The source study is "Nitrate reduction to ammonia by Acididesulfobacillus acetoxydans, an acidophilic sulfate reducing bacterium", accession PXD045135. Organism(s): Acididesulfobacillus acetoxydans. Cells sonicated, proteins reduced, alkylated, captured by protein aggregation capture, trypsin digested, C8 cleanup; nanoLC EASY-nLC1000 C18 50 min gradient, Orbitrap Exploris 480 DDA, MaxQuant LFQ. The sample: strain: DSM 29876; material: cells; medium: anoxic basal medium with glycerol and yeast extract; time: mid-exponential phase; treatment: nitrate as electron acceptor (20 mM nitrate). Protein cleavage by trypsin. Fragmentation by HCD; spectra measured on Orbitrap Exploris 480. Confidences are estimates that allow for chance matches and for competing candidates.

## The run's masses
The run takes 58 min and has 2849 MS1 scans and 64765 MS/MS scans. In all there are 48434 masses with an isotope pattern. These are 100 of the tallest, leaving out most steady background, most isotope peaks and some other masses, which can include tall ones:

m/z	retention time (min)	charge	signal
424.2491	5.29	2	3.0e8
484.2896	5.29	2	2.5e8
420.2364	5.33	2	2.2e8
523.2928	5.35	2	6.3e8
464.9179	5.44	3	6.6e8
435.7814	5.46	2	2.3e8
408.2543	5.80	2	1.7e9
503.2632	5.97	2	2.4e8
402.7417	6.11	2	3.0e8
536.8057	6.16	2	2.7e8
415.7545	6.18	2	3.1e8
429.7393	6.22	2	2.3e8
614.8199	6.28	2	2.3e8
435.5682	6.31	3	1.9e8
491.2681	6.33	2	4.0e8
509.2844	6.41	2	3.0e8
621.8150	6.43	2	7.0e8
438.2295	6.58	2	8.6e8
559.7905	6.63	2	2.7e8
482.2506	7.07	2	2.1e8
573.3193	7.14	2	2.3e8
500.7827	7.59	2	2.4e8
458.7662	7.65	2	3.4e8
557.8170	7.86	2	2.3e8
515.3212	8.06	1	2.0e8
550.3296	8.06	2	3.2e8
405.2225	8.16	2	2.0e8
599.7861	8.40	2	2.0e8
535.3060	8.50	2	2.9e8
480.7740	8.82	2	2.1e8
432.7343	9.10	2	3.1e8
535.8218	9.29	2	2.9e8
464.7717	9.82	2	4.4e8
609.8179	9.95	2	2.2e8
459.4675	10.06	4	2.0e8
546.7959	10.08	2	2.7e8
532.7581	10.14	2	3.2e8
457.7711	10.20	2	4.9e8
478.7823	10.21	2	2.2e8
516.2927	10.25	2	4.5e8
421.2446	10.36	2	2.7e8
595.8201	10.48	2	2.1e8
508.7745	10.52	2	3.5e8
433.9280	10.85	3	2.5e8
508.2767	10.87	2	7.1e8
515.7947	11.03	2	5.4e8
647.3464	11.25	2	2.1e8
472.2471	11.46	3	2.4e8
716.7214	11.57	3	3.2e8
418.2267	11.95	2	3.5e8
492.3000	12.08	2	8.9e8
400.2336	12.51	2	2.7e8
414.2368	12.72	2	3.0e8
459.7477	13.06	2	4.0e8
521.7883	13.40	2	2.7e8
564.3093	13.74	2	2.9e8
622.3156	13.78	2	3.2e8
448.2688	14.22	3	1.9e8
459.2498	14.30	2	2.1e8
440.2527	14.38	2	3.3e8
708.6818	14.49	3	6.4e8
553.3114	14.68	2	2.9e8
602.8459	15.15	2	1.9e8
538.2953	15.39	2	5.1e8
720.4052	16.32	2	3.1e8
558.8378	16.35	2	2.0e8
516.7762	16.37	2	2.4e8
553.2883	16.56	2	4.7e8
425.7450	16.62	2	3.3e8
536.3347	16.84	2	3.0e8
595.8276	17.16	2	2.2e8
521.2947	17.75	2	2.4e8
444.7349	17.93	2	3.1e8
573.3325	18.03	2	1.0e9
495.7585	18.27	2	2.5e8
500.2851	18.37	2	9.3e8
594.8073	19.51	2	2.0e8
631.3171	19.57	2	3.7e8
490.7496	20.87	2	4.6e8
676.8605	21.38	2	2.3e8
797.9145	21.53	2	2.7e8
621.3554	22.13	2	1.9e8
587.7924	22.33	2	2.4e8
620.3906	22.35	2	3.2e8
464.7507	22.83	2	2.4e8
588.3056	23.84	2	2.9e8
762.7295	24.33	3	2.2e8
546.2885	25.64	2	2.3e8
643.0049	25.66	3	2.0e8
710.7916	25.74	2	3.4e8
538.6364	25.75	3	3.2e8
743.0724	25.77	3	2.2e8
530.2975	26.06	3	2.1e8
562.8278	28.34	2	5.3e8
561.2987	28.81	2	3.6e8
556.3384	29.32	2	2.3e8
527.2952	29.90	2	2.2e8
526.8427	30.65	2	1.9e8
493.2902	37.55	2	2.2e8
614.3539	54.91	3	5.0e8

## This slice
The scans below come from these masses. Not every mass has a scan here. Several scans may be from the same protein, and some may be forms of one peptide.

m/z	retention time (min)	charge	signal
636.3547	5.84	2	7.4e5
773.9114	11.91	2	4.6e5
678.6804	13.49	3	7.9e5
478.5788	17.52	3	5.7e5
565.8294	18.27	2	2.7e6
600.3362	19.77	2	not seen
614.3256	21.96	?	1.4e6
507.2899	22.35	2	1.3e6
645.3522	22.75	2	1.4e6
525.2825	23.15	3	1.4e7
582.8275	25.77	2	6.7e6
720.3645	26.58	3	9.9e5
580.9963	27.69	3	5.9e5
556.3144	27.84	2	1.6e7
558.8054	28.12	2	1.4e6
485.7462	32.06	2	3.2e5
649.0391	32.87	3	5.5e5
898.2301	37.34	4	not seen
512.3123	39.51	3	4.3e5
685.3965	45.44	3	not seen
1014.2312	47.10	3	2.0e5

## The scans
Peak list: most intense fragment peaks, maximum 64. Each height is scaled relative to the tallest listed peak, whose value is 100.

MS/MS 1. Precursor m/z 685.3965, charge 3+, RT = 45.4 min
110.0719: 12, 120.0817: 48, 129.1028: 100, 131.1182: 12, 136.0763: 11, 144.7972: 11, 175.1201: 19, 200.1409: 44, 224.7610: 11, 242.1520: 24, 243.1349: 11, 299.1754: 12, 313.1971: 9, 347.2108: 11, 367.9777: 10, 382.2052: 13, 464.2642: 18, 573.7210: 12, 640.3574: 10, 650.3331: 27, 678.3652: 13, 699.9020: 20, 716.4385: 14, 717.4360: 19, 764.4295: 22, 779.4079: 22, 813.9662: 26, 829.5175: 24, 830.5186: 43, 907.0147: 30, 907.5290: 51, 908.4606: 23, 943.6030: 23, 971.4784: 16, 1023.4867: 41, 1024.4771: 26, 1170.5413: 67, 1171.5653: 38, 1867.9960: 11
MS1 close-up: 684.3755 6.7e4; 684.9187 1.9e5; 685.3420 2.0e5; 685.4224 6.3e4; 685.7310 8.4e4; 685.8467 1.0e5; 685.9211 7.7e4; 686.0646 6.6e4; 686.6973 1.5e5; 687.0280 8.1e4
Top candidate: LQSVVENSLEQIIKGLQR (prob. 90%)
Fragment assignments: {"175.1201": "y1", "699.9020": "y12++", "764.4295": "y13++", "813.9662": "y14++", "907.0147": "y16++", "242.1520": "b2"}
Looks chimeric with: AKFDETVDAAFR [z=2] - b2 200.1409, b3 347.2108, y4 464.2642, y7 779.4079, y10 1170.5413

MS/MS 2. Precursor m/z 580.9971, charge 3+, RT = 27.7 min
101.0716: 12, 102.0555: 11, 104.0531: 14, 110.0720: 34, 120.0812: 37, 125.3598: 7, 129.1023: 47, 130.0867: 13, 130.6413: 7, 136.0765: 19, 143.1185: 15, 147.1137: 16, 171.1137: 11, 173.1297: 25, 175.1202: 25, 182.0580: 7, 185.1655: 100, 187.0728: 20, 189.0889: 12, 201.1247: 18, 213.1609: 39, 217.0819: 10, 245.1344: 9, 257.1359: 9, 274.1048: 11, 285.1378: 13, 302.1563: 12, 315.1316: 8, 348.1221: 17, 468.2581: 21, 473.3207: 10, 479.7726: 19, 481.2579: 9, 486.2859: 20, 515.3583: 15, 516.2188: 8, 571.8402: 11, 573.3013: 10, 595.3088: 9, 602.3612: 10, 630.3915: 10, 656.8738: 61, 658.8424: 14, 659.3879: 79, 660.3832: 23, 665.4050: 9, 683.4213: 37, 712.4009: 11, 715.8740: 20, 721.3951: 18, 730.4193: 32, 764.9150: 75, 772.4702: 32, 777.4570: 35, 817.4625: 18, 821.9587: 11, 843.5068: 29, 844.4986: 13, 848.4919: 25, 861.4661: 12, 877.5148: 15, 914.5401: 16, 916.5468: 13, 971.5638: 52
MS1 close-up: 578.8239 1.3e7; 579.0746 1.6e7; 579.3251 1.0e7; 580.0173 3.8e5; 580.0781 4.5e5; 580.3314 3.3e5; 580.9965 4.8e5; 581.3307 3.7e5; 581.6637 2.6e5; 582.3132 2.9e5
Top candidate: VLSEGGGGLGAALGELGKR (prob. 99%)
Fragment assignments: {"175.1202": "y1", "473.3207": "y4", "602.3612": "y5", "659.3879": "y6", "772.4702": "y7", "843.5068": "y8", "914.5401": "y9", "971.5638": "y10", "486.2859": "y10++", "656.8738": "y15++", "721.3951": "y16++", "764.9150": "y17++", "213.1609": "b2", "185.1655": "a2", "143.1185": "internal-GL-CO", "171.1137": "internal-GL", "173.1297": "internal-LS-CO", "187.0728": "internal-EG", "189.0889": "internal-SE-CO", "201.1247": "internal-LS", "217.0819": "internal-SE", "274.1048": "internal-SEG", "102.0555": "Imm-E"}

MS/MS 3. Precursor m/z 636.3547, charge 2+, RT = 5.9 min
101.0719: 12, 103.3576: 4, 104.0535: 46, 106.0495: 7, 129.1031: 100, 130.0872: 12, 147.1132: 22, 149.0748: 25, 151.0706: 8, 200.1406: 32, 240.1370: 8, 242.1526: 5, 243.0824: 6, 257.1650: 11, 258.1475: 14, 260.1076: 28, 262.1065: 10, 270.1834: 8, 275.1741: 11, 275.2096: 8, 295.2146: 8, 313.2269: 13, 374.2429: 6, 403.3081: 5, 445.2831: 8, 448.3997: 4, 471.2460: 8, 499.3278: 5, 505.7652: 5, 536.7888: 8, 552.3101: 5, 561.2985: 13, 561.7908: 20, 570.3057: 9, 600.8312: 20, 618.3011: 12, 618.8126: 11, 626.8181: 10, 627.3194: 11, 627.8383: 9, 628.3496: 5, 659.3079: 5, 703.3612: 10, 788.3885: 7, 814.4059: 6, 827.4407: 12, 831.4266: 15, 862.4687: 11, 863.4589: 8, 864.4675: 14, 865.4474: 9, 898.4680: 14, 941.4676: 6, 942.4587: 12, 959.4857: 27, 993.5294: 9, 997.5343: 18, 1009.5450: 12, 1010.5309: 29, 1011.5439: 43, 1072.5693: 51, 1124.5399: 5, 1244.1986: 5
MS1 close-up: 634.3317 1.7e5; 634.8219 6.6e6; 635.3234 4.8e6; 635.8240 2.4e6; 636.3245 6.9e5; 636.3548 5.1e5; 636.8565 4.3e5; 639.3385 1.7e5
Top candidate: AKLQQEEAVQK (prob. 99%)
Fragment assignments: {"147.1132": "y1", "275.1741": "y2", "374.2429": "y3", "445.2831": "y4", "703.3612": "y6", "831.4266": "y7", "959.4857": "y8", "1072.5693": "y9", "536.7888": "y9++", "600.8312": "y10++", "200.1406": "b2", "313.2269": "b3", "827.4407": "b7", "898.4680": "b8", "997.5343": "b9", "129.1031": "y1-H2O", "130.0872": "y1-NH3", "257.1650": "y2-H2O", "258.1475": "y2-NH3", "814.4059": "y7-NH3", "941.4676": "y8-H2O", "942.4587": "y8-NH3", "471.2460": "y8-H2O++", "295.2146": "b3-H2O", "552.3101": "b5-NH3", "627.8383": "p-NH3++", "101.0719": "Imm-Q"}

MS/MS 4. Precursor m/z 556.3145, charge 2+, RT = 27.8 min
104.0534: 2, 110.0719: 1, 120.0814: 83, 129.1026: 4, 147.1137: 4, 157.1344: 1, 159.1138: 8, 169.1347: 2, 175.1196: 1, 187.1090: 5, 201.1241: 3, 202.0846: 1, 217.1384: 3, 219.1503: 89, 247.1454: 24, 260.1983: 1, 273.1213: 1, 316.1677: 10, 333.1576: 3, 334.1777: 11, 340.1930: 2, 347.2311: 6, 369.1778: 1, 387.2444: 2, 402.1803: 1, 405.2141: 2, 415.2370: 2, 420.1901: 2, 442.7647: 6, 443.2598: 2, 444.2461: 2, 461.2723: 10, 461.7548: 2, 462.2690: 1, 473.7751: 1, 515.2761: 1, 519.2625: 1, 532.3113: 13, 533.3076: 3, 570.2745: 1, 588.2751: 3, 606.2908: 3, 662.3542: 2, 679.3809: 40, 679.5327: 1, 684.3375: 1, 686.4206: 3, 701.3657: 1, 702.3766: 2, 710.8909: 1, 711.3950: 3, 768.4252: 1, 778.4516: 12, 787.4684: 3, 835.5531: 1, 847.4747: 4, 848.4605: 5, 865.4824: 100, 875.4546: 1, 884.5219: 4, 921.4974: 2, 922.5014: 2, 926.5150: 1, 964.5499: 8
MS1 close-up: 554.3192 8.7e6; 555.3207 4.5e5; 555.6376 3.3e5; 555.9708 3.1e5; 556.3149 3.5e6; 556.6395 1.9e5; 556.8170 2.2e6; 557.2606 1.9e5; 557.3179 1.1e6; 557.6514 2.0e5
Top candidate: FVSVFANSLK (prob. 99%)
Fragment assignments: {"147.1137": "y1", "260.1983": "y2", "347.2311": "y3", "461.2723": "y4", "532.3113": "y5", "679.3809": "y6", "340.1930": "y6++", "778.4516": "y7", "865.4824": "y8", "964.5499": "y9", "247.1454": "b2", "334.1777": "b3", "129.1026": "y1-H2O", "443.2598": "y4-H2O", "444.2461": "y4-NH3", "662.3542": "y6-NH3", "847.4747": "y8-H2O", "848.4605": "y8-NH3", "473.7751": "y9-H2O++", "316.1677": "b3-H2O", "415.2370": "b4-H2O", "219.1503": "a2", "159.1138": "internal-VS-CO", "187.1090": "internal-VS", "201.1241": "internal-SL", "202.0846": "internal-NS", "273.1213": "internal-ANS", "333.1576": "internal-FAN", "405.2141": "internal-SVFA", "420.1901": "internal-FANS", "120.0814": "Imm-F"}

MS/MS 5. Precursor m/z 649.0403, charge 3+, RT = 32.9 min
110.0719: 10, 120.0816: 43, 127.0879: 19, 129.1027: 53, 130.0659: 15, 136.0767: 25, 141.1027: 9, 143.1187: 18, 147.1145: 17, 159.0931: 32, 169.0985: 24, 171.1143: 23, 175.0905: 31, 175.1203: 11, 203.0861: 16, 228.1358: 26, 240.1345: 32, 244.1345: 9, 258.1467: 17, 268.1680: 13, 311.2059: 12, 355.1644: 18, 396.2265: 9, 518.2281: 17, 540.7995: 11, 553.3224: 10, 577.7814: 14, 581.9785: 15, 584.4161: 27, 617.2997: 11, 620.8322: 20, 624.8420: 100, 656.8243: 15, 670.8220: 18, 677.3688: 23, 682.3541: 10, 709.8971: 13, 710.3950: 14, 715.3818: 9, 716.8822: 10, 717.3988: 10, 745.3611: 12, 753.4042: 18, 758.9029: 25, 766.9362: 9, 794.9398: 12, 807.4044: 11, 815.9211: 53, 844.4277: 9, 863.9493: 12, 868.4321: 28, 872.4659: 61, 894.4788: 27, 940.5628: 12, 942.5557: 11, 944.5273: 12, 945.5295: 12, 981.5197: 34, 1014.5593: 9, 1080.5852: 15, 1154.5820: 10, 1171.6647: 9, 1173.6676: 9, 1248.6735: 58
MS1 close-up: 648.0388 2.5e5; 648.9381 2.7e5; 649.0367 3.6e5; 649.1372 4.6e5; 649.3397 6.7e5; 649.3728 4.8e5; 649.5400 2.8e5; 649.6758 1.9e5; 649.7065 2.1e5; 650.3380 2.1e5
Top candidate: IGSVGIGLPAVLDAEHGIAR (prob. 99%)
Fragment assignments: {"175.1203": "y1", "553.3224": "y5", "753.4042": "y7", "868.4321": "y8", "981.5197": "y9", "1080.5852": "y10", "540.7995": "y10++", "1248.6735": "y12", "624.8420": "y12++", "709.8971": "y14++", "794.9398": "y16++", "171.1143": "b2", "258.1467": "b3", "240.1345": "b3-H2O", "396.2265": "b5-H2O", "143.1187": "a2", "228.1358": "internal-GIG", "268.1680": "internal-GLP", "110.0719": "Imm-H", "710.3950": "y14++ isotope"}

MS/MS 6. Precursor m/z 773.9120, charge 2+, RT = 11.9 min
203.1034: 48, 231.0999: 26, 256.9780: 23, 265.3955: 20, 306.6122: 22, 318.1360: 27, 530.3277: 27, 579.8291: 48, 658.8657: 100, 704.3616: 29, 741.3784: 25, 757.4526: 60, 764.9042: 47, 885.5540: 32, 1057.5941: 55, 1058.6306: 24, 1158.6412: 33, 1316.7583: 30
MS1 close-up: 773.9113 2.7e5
Top candidate: TESATGDKGAVLIER (prob. 90%)
Fragment assignments: {"530.3277": "y4", "757.4526": "y7", "885.5540": "y8", "1057.5941": "y10", "1158.6412": "y11", "579.8291": "y11++", "658.8657": "y13++", "231.0999": "b2", "203.1034": "a2", "764.9042": "p-H2O++"}

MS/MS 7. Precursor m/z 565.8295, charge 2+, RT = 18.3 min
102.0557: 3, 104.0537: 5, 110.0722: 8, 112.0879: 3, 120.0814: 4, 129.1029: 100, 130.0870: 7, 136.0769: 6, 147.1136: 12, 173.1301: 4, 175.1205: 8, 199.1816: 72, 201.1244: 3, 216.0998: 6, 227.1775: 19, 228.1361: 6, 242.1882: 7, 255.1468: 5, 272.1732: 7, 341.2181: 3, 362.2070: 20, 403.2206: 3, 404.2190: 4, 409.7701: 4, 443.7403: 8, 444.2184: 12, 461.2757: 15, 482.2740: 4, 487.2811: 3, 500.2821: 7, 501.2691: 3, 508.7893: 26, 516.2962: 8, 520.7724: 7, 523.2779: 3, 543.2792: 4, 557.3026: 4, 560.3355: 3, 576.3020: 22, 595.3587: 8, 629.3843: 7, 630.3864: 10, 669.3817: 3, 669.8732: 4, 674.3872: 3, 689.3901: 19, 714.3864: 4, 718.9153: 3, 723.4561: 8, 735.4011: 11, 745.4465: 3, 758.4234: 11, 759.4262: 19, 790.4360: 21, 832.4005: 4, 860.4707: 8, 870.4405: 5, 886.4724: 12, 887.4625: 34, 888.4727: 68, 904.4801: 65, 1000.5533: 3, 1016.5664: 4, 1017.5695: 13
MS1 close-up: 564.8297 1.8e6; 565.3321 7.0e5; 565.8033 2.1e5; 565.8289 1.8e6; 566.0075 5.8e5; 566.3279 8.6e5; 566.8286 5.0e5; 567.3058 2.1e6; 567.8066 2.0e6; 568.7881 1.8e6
Top candidate: LLNTLDVSQK (prob. 99%)
Fragment assignments: {"147.1136": "y1", "362.2070": "y3", "461.2757": "y4", "576.3020": "y5", "689.3901": "y6", "790.4360": "y7", "904.4801": "y8", "1017.5695": "y9", "227.1775": "b2", "341.2181": "b3", "129.1029": "y1-H2O", "130.0870": "y1-NH3", "886.4724": "y8-H2O", "887.4625": "y8-NH3", "443.7403": "y8-H2O++", "500.2821": "y9-H2O++", "199.1816": "a2", "216.0998": "internal-NT", "228.1361": "internal-LN"}

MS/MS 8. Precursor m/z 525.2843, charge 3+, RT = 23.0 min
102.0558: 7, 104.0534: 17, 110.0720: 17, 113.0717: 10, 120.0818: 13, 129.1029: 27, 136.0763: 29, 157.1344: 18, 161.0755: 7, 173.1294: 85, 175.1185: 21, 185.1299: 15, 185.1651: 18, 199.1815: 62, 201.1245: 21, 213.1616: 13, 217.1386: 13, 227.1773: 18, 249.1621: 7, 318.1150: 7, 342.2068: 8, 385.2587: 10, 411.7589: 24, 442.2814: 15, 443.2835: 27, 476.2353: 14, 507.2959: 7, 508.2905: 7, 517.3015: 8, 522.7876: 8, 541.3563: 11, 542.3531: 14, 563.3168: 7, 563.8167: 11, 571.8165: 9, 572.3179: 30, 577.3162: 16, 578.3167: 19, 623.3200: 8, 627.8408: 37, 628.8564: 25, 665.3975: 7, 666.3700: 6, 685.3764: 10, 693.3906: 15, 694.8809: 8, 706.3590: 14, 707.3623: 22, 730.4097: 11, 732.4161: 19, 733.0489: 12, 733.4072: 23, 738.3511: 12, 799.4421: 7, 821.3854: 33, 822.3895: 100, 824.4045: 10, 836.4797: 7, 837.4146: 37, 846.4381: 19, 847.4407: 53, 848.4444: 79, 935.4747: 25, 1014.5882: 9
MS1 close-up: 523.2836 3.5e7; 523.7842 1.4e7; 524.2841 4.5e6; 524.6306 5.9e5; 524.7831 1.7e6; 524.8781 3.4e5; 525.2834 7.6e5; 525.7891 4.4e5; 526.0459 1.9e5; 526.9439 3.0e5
Top candidate: GMEIVMKEDLPRR (prob. 90%)
Fragment assignments: {"175.1185": "y1", "541.3563": "y4", "522.7876": "y8++", "572.3179": "y9++", "628.8564": "y10++", "693.3906": "y11++", "318.1150": "b3", "563.3168": "y9-H2O++", "563.8167": "y9-NH3++", "161.0755": "a2", "102.0558": "Imm-E", "104.0534": "Imm-M"}

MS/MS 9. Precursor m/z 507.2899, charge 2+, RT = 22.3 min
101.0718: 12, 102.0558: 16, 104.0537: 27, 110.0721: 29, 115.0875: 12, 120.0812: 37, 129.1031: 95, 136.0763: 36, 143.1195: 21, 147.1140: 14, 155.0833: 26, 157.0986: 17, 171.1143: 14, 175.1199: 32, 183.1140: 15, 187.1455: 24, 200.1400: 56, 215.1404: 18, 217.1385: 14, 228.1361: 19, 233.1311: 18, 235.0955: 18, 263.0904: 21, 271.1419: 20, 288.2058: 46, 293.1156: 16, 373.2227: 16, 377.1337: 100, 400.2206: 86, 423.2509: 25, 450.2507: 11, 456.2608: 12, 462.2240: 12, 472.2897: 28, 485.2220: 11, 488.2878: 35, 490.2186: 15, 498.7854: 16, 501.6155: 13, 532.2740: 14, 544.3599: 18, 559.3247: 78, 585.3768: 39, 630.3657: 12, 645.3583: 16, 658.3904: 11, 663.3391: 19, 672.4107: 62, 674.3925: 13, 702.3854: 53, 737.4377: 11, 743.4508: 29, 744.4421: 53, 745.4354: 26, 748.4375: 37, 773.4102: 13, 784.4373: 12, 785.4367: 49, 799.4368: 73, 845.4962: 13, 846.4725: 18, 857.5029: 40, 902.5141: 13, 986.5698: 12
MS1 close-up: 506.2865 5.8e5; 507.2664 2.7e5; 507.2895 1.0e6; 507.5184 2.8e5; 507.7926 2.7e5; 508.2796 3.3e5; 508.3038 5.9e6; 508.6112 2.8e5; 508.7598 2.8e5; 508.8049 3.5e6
Top candidate: LTPGLEDLR (prob. 99%)
Fragment assignments: {"175.1199": "y1", "288.2058": "y2", "532.2740": "y4", "645.3583": "y5", "702.3854": "y6", "799.4368": "y7", "400.2206": "y7++", "215.1404": "b2", "187.1455": "a2", "102.0558": "Imm-E"}
Looks chimeric with: KIYEEIAEQLRK [z=3] - y1 147.1140, y4 544.3599, b5 663.3391, y6 744.4421, y8 986.5698

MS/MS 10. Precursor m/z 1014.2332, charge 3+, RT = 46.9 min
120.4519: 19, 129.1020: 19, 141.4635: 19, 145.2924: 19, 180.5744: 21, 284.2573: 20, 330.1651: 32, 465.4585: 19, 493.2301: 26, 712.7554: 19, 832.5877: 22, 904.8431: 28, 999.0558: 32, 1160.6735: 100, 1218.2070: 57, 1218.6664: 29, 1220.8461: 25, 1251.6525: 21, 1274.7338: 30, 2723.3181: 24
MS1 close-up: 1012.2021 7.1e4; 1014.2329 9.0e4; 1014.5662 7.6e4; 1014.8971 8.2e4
Top candidate: no peptide assigned

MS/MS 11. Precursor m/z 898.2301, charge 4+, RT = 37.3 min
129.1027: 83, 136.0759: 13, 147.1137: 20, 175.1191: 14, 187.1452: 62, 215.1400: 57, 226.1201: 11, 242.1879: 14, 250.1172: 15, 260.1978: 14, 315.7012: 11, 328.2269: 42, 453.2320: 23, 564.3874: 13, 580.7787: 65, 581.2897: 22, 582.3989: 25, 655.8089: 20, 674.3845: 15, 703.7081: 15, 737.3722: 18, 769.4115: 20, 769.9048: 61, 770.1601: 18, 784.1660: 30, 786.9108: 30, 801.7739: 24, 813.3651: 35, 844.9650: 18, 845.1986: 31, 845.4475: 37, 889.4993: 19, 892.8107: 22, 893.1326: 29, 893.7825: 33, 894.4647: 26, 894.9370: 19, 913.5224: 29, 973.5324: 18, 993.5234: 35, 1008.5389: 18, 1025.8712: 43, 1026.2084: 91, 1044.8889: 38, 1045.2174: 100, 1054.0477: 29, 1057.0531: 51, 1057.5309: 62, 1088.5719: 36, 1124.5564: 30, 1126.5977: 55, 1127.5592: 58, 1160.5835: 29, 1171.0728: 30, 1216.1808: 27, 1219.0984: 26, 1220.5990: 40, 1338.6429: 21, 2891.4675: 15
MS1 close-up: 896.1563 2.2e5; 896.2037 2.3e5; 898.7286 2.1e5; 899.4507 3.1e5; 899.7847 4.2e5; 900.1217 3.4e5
Top candidate: unknown

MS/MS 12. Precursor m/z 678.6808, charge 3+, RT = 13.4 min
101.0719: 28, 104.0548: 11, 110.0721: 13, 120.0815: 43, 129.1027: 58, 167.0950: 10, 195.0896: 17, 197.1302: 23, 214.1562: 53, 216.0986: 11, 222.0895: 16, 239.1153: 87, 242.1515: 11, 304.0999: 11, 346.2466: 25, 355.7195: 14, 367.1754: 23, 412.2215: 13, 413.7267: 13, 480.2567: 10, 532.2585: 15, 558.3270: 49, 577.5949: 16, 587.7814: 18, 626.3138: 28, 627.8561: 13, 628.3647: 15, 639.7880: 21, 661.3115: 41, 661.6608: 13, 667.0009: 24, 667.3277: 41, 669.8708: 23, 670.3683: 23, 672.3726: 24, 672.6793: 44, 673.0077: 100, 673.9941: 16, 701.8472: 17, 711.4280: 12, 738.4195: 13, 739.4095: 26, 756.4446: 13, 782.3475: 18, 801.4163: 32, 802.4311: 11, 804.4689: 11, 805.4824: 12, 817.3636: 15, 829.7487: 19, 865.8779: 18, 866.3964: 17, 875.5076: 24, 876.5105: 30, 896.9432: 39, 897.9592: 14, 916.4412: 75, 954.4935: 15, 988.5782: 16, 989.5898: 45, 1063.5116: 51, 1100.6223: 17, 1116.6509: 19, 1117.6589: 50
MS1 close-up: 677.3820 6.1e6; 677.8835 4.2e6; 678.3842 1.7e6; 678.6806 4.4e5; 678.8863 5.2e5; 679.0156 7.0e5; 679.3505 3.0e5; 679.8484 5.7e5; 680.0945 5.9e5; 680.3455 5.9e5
Top candidate: QISKGEISQFDENPDAKK (prob. 90%)
Fragment assignments: {"346.2466": "y3", "558.3270": "y5", "672.3726": "y6", "801.4163": "y7", "916.4412": "y8", "1063.5116": "y9", "532.2585": "y9++", "896.9432": "y16++", "242.1515": "b2", "129.1027": "y1-H2O", "587.7814": "y10-NH3++", "626.3138": "b6-NH3", "738.4195": "b7-H2O", "739.4095": "b7-NH3", "954.4935": "b9-NH3", "101.0719": "a1", "214.1562": "a2", "672.6793": "p-H2O+++", "673.0077": "p-NH3+++", "216.0986": "internal-SQ", "412.2215": "internal-PDAK", "120.0815": "Imm-F"}

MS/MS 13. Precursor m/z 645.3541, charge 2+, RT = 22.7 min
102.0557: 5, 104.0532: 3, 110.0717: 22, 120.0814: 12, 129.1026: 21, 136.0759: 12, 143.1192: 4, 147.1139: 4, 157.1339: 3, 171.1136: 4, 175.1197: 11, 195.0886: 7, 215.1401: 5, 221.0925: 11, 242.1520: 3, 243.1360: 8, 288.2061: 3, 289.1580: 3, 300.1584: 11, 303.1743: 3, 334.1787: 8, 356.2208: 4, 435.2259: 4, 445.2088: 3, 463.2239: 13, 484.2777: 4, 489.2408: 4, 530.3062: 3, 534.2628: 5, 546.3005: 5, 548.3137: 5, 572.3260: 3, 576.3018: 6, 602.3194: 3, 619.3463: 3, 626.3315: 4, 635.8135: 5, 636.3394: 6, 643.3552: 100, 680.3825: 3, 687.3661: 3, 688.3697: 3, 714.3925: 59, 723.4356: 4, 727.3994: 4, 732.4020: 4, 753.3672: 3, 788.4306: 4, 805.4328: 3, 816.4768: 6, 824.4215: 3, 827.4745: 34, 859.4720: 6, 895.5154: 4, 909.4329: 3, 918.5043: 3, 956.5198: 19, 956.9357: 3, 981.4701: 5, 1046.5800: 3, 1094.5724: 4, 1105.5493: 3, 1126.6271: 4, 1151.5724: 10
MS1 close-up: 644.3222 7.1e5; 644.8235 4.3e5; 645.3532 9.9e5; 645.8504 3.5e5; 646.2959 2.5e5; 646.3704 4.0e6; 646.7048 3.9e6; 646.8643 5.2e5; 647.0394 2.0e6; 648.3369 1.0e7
Top candidate: YGLELAPSGQVR (prob. 99%)
Fragment assignments: {"175.1197": "y1", "546.3005": "y5", "643.3552": "y6", "714.3925": "y7", "827.4745": "y8", "956.5198": "y9", "1126.6271": "y11", "221.0925": "b2", "334.1787": "b3", "463.2239": "b4", "576.3018": "b5", "626.3315": "y6-NH3", "445.2088": "b4-H2O", "435.2259": "a4", "548.3137": "a5", "636.3394": "p-H2O++", "143.1192": "internal-GL-CO", "171.1136": "internal-GL", "215.1401": "internal-LE-CO", "243.1360": "internal-LE", "300.1584": "internal-GLE", "356.2208": "internal-LEL", "102.0557": "Imm-E", "136.0759": "Imm-Y"}

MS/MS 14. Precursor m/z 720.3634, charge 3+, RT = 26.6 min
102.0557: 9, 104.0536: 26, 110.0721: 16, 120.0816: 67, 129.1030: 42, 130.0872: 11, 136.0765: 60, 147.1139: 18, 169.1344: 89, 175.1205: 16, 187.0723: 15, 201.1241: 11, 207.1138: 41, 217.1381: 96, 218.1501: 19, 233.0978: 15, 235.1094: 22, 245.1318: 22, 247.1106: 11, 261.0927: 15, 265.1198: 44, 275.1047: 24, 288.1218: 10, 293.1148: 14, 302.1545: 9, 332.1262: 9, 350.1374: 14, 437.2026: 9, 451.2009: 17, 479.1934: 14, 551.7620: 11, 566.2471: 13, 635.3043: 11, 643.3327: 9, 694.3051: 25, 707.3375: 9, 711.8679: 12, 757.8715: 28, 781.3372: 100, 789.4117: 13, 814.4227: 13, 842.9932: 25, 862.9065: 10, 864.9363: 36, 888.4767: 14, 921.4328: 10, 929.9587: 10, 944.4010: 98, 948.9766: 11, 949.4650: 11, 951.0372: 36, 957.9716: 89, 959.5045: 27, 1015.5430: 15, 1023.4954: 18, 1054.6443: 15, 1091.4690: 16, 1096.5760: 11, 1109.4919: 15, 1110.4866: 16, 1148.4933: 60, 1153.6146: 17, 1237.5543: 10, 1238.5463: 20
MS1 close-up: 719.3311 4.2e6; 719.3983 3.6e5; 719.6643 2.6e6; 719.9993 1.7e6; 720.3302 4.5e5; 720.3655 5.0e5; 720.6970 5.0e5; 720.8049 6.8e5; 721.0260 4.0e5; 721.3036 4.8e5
Top candidate: LMGETLTEMGHAVNSEAAVAK (prob. 90%)
Fragment assignments: {"147.1139": "y1", "218.1501": "y2", "789.4117": "y8", "888.4767": "y9", "959.5045": "y10", "1096.5760": "y11", "1153.6146": "y12", "707.3375": "y14++", "757.8715": "y15++", "814.4227": "y16++", "864.9363": "y17++", "957.9716": "y19++", "1023.4954": "y20++", "245.1318": "b2", "302.1545": "b3", "129.1030": "y1-H2O", "130.0872": "y1-NH3", "201.1241": "y2-NH3", "948.9766": "y19-H2O++", "949.4650": "y19-NH3++", "217.1381": "a2", "288.1218": "internal-GET", "102.0557": "Imm-E", "104.0536": "Imm-M", "110.0721": "Imm-H"}
Looks chimeric with: EYGFYSQEMMR [z=2] - y1 175.1205, b2 293.1148, b3 350.1374, y3 437.2026, y4 566.2471, y5 694.3051, y6 781.3372, y7 944.4010, y8 1091.4690, y9 1148.4933

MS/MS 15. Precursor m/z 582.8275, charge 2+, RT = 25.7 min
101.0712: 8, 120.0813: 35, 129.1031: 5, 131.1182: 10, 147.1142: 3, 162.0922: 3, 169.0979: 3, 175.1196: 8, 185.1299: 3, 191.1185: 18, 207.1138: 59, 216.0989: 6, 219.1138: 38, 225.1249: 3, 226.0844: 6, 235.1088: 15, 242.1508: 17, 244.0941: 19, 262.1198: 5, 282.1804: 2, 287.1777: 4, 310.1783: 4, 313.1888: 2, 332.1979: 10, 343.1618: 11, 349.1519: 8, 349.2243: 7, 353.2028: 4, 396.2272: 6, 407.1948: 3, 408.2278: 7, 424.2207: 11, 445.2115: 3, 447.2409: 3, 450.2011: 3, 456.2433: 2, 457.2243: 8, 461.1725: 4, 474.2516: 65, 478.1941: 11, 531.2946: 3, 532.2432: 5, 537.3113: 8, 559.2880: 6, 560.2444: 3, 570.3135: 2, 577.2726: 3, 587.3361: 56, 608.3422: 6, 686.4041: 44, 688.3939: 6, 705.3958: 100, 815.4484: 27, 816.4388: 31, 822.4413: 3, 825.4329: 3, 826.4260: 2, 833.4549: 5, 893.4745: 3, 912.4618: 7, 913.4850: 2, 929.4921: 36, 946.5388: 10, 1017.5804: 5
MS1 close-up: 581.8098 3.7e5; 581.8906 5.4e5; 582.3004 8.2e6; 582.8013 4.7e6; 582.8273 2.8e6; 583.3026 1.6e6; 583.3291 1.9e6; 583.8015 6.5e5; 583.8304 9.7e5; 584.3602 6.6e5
Top candidate: FALQPALNYK (prob. 99%)
Fragment assignments: {"147.1142": "y1", "310.1783": "y2", "424.2207": "y3", "608.3422": "y5", "705.3958": "y6", "353.2028": "y6++", "833.4549": "y7", "946.5388": "y8", "1017.5804": "y9", "219.1138": "b2", "332.1979": "b3", "129.1031": "y1-H2O", "407.1948": "y3-NH3", "191.1185": "a2", "282.1804": "internal-PAL", "313.1888": "internal-ALQ", "396.2272": "internal-PALN", "559.2880": "internal-PALNY", "101.0712": "Imm-Q", "120.0813": "Imm-F"}
Looks chimeric with: SFNEVLPMAR [z=2] - y1 175.1196, b2 235.1088, b3 349.1519, y4 474.2516, b4 478.1941, y5 587.3361, y6 686.4041, y7 815.4484, y8 929.4921

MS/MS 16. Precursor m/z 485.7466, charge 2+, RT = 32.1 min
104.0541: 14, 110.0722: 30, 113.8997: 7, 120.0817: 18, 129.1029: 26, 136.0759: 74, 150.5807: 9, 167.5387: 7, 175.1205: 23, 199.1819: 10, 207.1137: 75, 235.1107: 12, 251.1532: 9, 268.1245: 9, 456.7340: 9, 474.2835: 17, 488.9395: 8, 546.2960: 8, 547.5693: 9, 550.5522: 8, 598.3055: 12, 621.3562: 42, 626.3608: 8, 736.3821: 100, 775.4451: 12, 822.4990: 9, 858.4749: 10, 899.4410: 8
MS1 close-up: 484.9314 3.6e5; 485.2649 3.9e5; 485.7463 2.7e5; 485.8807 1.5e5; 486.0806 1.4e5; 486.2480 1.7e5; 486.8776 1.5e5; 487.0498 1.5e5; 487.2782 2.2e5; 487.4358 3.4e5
Top candidate: AYDFWLR (prob. 99%)
Fragment assignments: {"175.1205": "y1", "474.2835": "y3", "621.3562": "y4", "736.3821": "y5", "899.4410": "y6", "235.1107": "b2", "207.1137": "a2", "120.0817": "Imm-F", "136.0759": "Imm-Y"}

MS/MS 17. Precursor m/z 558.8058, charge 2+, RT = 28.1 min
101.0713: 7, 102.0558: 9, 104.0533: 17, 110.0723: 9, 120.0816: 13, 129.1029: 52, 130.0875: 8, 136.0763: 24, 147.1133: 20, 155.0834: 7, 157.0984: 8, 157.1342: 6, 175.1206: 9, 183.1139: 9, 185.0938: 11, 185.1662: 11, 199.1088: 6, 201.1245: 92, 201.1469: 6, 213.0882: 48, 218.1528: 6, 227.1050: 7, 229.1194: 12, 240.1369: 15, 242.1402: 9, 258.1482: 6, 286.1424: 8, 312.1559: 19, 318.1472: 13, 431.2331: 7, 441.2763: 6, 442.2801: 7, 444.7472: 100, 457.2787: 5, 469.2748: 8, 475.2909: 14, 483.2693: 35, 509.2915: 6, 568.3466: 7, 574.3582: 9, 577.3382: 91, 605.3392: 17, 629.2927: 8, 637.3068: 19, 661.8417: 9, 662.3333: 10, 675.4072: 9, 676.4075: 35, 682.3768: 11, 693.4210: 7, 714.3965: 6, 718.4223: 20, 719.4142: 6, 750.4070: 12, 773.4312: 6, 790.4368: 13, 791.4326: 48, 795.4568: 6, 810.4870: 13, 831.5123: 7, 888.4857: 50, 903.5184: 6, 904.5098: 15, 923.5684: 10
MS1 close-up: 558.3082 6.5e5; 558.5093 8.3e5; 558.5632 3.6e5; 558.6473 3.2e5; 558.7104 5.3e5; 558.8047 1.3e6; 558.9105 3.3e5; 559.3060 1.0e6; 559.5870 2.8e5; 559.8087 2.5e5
Top candidate: DLPDVPGYLK (prob. 99%)
Fragment assignments: {"147.1133": "y1", "577.3382": "y5", "676.4075": "y6", "791.4326": "y7", "888.4857": "y8", "444.7472": "y8++", "229.1194": "b2", "129.1029": "y1-H2O", "130.0875": "y1-NH3", "201.1245": "a2", "155.0834": "internal-PG", "185.0938": "internal-PD-CO", "213.0882": "internal-PD", "312.1559": "internal-PDV", "318.1472": "internal-PGY", "431.2331": "internal-PGYL", "629.2927": "internal-PDVPGY", "136.0763": "Imm-Y"}

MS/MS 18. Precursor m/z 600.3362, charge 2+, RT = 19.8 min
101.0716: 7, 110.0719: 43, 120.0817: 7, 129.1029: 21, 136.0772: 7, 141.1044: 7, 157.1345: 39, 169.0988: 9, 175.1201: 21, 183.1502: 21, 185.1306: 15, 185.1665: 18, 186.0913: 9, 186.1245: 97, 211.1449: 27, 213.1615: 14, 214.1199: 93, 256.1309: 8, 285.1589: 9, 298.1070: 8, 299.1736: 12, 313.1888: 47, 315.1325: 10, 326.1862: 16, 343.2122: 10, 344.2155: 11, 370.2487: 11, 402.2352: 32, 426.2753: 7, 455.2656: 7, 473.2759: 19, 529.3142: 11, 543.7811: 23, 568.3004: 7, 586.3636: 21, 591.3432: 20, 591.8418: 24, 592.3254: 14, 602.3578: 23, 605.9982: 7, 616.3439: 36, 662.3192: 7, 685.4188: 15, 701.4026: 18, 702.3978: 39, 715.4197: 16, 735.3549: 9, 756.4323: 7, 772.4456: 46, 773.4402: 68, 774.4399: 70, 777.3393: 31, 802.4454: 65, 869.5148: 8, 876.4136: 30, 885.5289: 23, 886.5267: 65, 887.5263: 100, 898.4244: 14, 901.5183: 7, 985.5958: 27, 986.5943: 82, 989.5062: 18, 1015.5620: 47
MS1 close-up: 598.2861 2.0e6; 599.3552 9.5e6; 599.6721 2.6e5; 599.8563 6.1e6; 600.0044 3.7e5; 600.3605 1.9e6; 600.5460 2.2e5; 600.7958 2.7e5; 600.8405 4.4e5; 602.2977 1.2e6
Top candidate: QGELSVLAPSAK (prob. 90%)
Fragment assignments: {"402.2352": "y4", "473.2759": "y5", "586.3636": "y6", "685.4188": "y7", "343.2122": "y7++", "772.4456": "y8", "885.5289": "y9", "315.1325": "b3", "129.1029": "y1-H2O", "455.2656": "y5-H2O", "298.1070": "b3-NH3", "101.0716": "a1"}

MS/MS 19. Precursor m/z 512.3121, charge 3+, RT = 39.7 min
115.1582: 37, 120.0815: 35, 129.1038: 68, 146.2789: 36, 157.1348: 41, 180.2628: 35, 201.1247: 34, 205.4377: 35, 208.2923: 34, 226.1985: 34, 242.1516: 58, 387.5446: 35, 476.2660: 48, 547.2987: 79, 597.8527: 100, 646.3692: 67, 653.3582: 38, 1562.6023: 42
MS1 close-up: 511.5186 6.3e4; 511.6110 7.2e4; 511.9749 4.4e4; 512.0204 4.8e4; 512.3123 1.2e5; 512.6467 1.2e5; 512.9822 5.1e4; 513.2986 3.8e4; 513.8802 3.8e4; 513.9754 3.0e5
Top candidate: AIGVPPGLAIVAFGPR (prob. 90%)
Fragment assignments: {"476.2660": "y4", "547.2987": "y5", "646.3692": "y6", "597.8527": "y12++", "242.1516": "b3", "157.1348": "a2", "120.0815": "Imm-F"}

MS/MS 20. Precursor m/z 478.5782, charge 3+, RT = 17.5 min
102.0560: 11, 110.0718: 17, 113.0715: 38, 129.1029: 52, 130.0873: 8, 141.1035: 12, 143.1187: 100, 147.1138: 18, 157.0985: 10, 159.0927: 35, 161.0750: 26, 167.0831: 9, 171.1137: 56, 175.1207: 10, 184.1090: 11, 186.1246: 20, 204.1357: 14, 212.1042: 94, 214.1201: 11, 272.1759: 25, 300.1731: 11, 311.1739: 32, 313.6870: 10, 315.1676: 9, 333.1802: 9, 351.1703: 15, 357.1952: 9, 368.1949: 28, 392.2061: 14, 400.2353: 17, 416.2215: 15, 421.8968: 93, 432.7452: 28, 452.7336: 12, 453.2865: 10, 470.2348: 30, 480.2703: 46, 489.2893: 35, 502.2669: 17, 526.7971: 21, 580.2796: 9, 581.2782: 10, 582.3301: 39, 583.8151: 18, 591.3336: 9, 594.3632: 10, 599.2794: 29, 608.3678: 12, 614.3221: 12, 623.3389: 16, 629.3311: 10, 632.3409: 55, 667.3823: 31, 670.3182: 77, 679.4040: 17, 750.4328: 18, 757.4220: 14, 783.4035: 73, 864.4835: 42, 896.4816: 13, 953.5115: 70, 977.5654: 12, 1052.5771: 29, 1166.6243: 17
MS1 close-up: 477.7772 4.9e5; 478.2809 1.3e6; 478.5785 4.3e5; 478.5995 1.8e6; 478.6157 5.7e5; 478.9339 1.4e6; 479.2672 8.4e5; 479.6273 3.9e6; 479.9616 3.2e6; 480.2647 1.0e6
Compared with scan 8, this peptide measures about 140.12 Da lighter. Shared peaks include scan 8's y1. Shifted by that mass, divided by the ion's charge: scan 8's y8++ to 452.7336 (y7++ here), y9++ to 502.2669 (y8++ here), y11++ to 623.3389 (y10++ here).
Top candidate: GMEIVM[Oxidation]KEDLPR (prob. 90%)
Fragment assignments: {"175.1207": "y1", "272.1759": "y2", "629.3311": "y5", "315.1676": "y5++", "757.4220": "y6", "452.7336": "y7++", "502.2669": "y8++", "623.3389": "y10++", "591.3336": "y10-CH4SO++", "614.3221": "y10-H2O++", "161.0750": "a2", "102.0560": "Imm-E"}
Looks chimeric with: VAPNVGILAEHEGK [z=3] - y1 147.1138, b2 171.1137, y2 204.1357, y3 333.1802, y5 599.2794, y6 670.3182, y7 783.4035, y9 953.5115, y10 1052.5771, y11 1166.6243

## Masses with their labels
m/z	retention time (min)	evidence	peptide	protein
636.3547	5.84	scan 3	AKLQQEEAVQK	Penicillin binding protein transpeptidase domain (A0A8S0Y1E3)
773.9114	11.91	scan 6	TESATGDKGAVLIER	Aldehyde dehydrogenase family (A0A8S0VWW3)
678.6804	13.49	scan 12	QISKGEISQFDENPDAKK	Penicillin binding protein transpeptidase domain (A0A8S0Y1E3)
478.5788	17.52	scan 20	GMEIVM[Oxidation]KEDLPR	2-aminoethylphosphonate-pyruvate transaminase (A0A8S0X4Q4)
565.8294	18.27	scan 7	LLNTLDVSQK	Penicillin binding protein transpeptidase domain (A0A8S0Y1E3)
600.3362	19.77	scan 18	QGELSVLAPSAK	ATP-dependent helicase/deoxyribonuclease subunit B (A0A8S0XBZ3)
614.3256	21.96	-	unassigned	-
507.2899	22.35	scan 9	LTPGLEDLR	Aldehyde dehydrogenase family (A0A8S0VWW3)
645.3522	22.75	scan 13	YGLELAPSGQVR	ATP-dependent helicase/deoxyribonuclease subunit B (A0A8S0XBZ3)
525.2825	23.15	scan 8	GMEIVMKEDLPRR	2-aminoethylphosphonate-pyruvate transaminase (A0A8S0X4Q4)
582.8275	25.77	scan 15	FALQPALNYK	Alcohol dehydrogenase GroES-like domain protein (A0A8S0X4K0)
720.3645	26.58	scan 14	LMGETLTEMGHAVNSEAAVAK	2-aminoethylphosphonate-pyruvate transaminase (A0A8S0X4Q4)
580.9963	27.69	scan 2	VLSEGGGGLGAALGELGKR	ATP-dependent helicase/deoxyribonuclease subunit B (A0A8S0XBZ3)
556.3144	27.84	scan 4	FVSVFANSLK	2-aminoethylphosphonate-pyruvate transaminase (A0A8S0X4Q4)
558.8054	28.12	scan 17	DLPDVPGYLK	Alcohol dehydrogenase GroES-like domain protein (A0A8S0X4K0)
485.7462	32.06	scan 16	AYDFWLR	Penicillin binding protein transpeptidase domain (A0A8S0Y1E3)
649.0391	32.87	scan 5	IGSVGIGLPAVLDAEHGIAR	Glucokinase (A0A8S0WLI4)
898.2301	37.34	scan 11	unassigned	-
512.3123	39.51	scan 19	AIGVPPGLAIVAFGPR	2-aminoethylphosphonate-pyruvate transaminase (A0A8S0X4Q4)
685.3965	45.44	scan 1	LQSVVENSLEQIIKGLQR	Penicillin binding protein transpeptidase domain (A0A8S0Y1E3)
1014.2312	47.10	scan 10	unassigned	-

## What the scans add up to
- Scans 1, 3, 7, 12 and 16: 5 peptides of Penicillin binding protein transpeptidase domain (DEACI_0057, A0A8S0Y1E3). These scans cover residues 188-205, 224-230, 269-286, 500-510 and 587-596 of its 691 residues.
- Scans 2, 13 and 18: 3 peptides of ATP-dependent helicase/deoxyribonuclease subunit B (DEACI_2475, A0A8S0XBZ3). These scans cover residues 75-93, 104-115 and 631-642 of its 1182 residues.
- Scans 4, 8, 14, 19 and 20: 5 peptides of 2-aminoethylphosphonate-pyruvate transaminase (DEACI_1643, A0A8S0X4Q4). These scans cover residues 35-44, 197-212, 258-270 and 359-379 of its 386 residues.
- Scans 6 and 9: 2 peptides of Aldehyde dehydrogenase family (DEACI_1969, A0A8S0VWW3). These scans cover residues 124-147 of its 485 residues.
- Scans 15 and 17: 2 peptides of Alcohol dehydrogenase GroES-like domain protein (DEACI_1493, A0A8S0X4K0). These scans cover residues 91-100 and 242-251 of its 418 residues.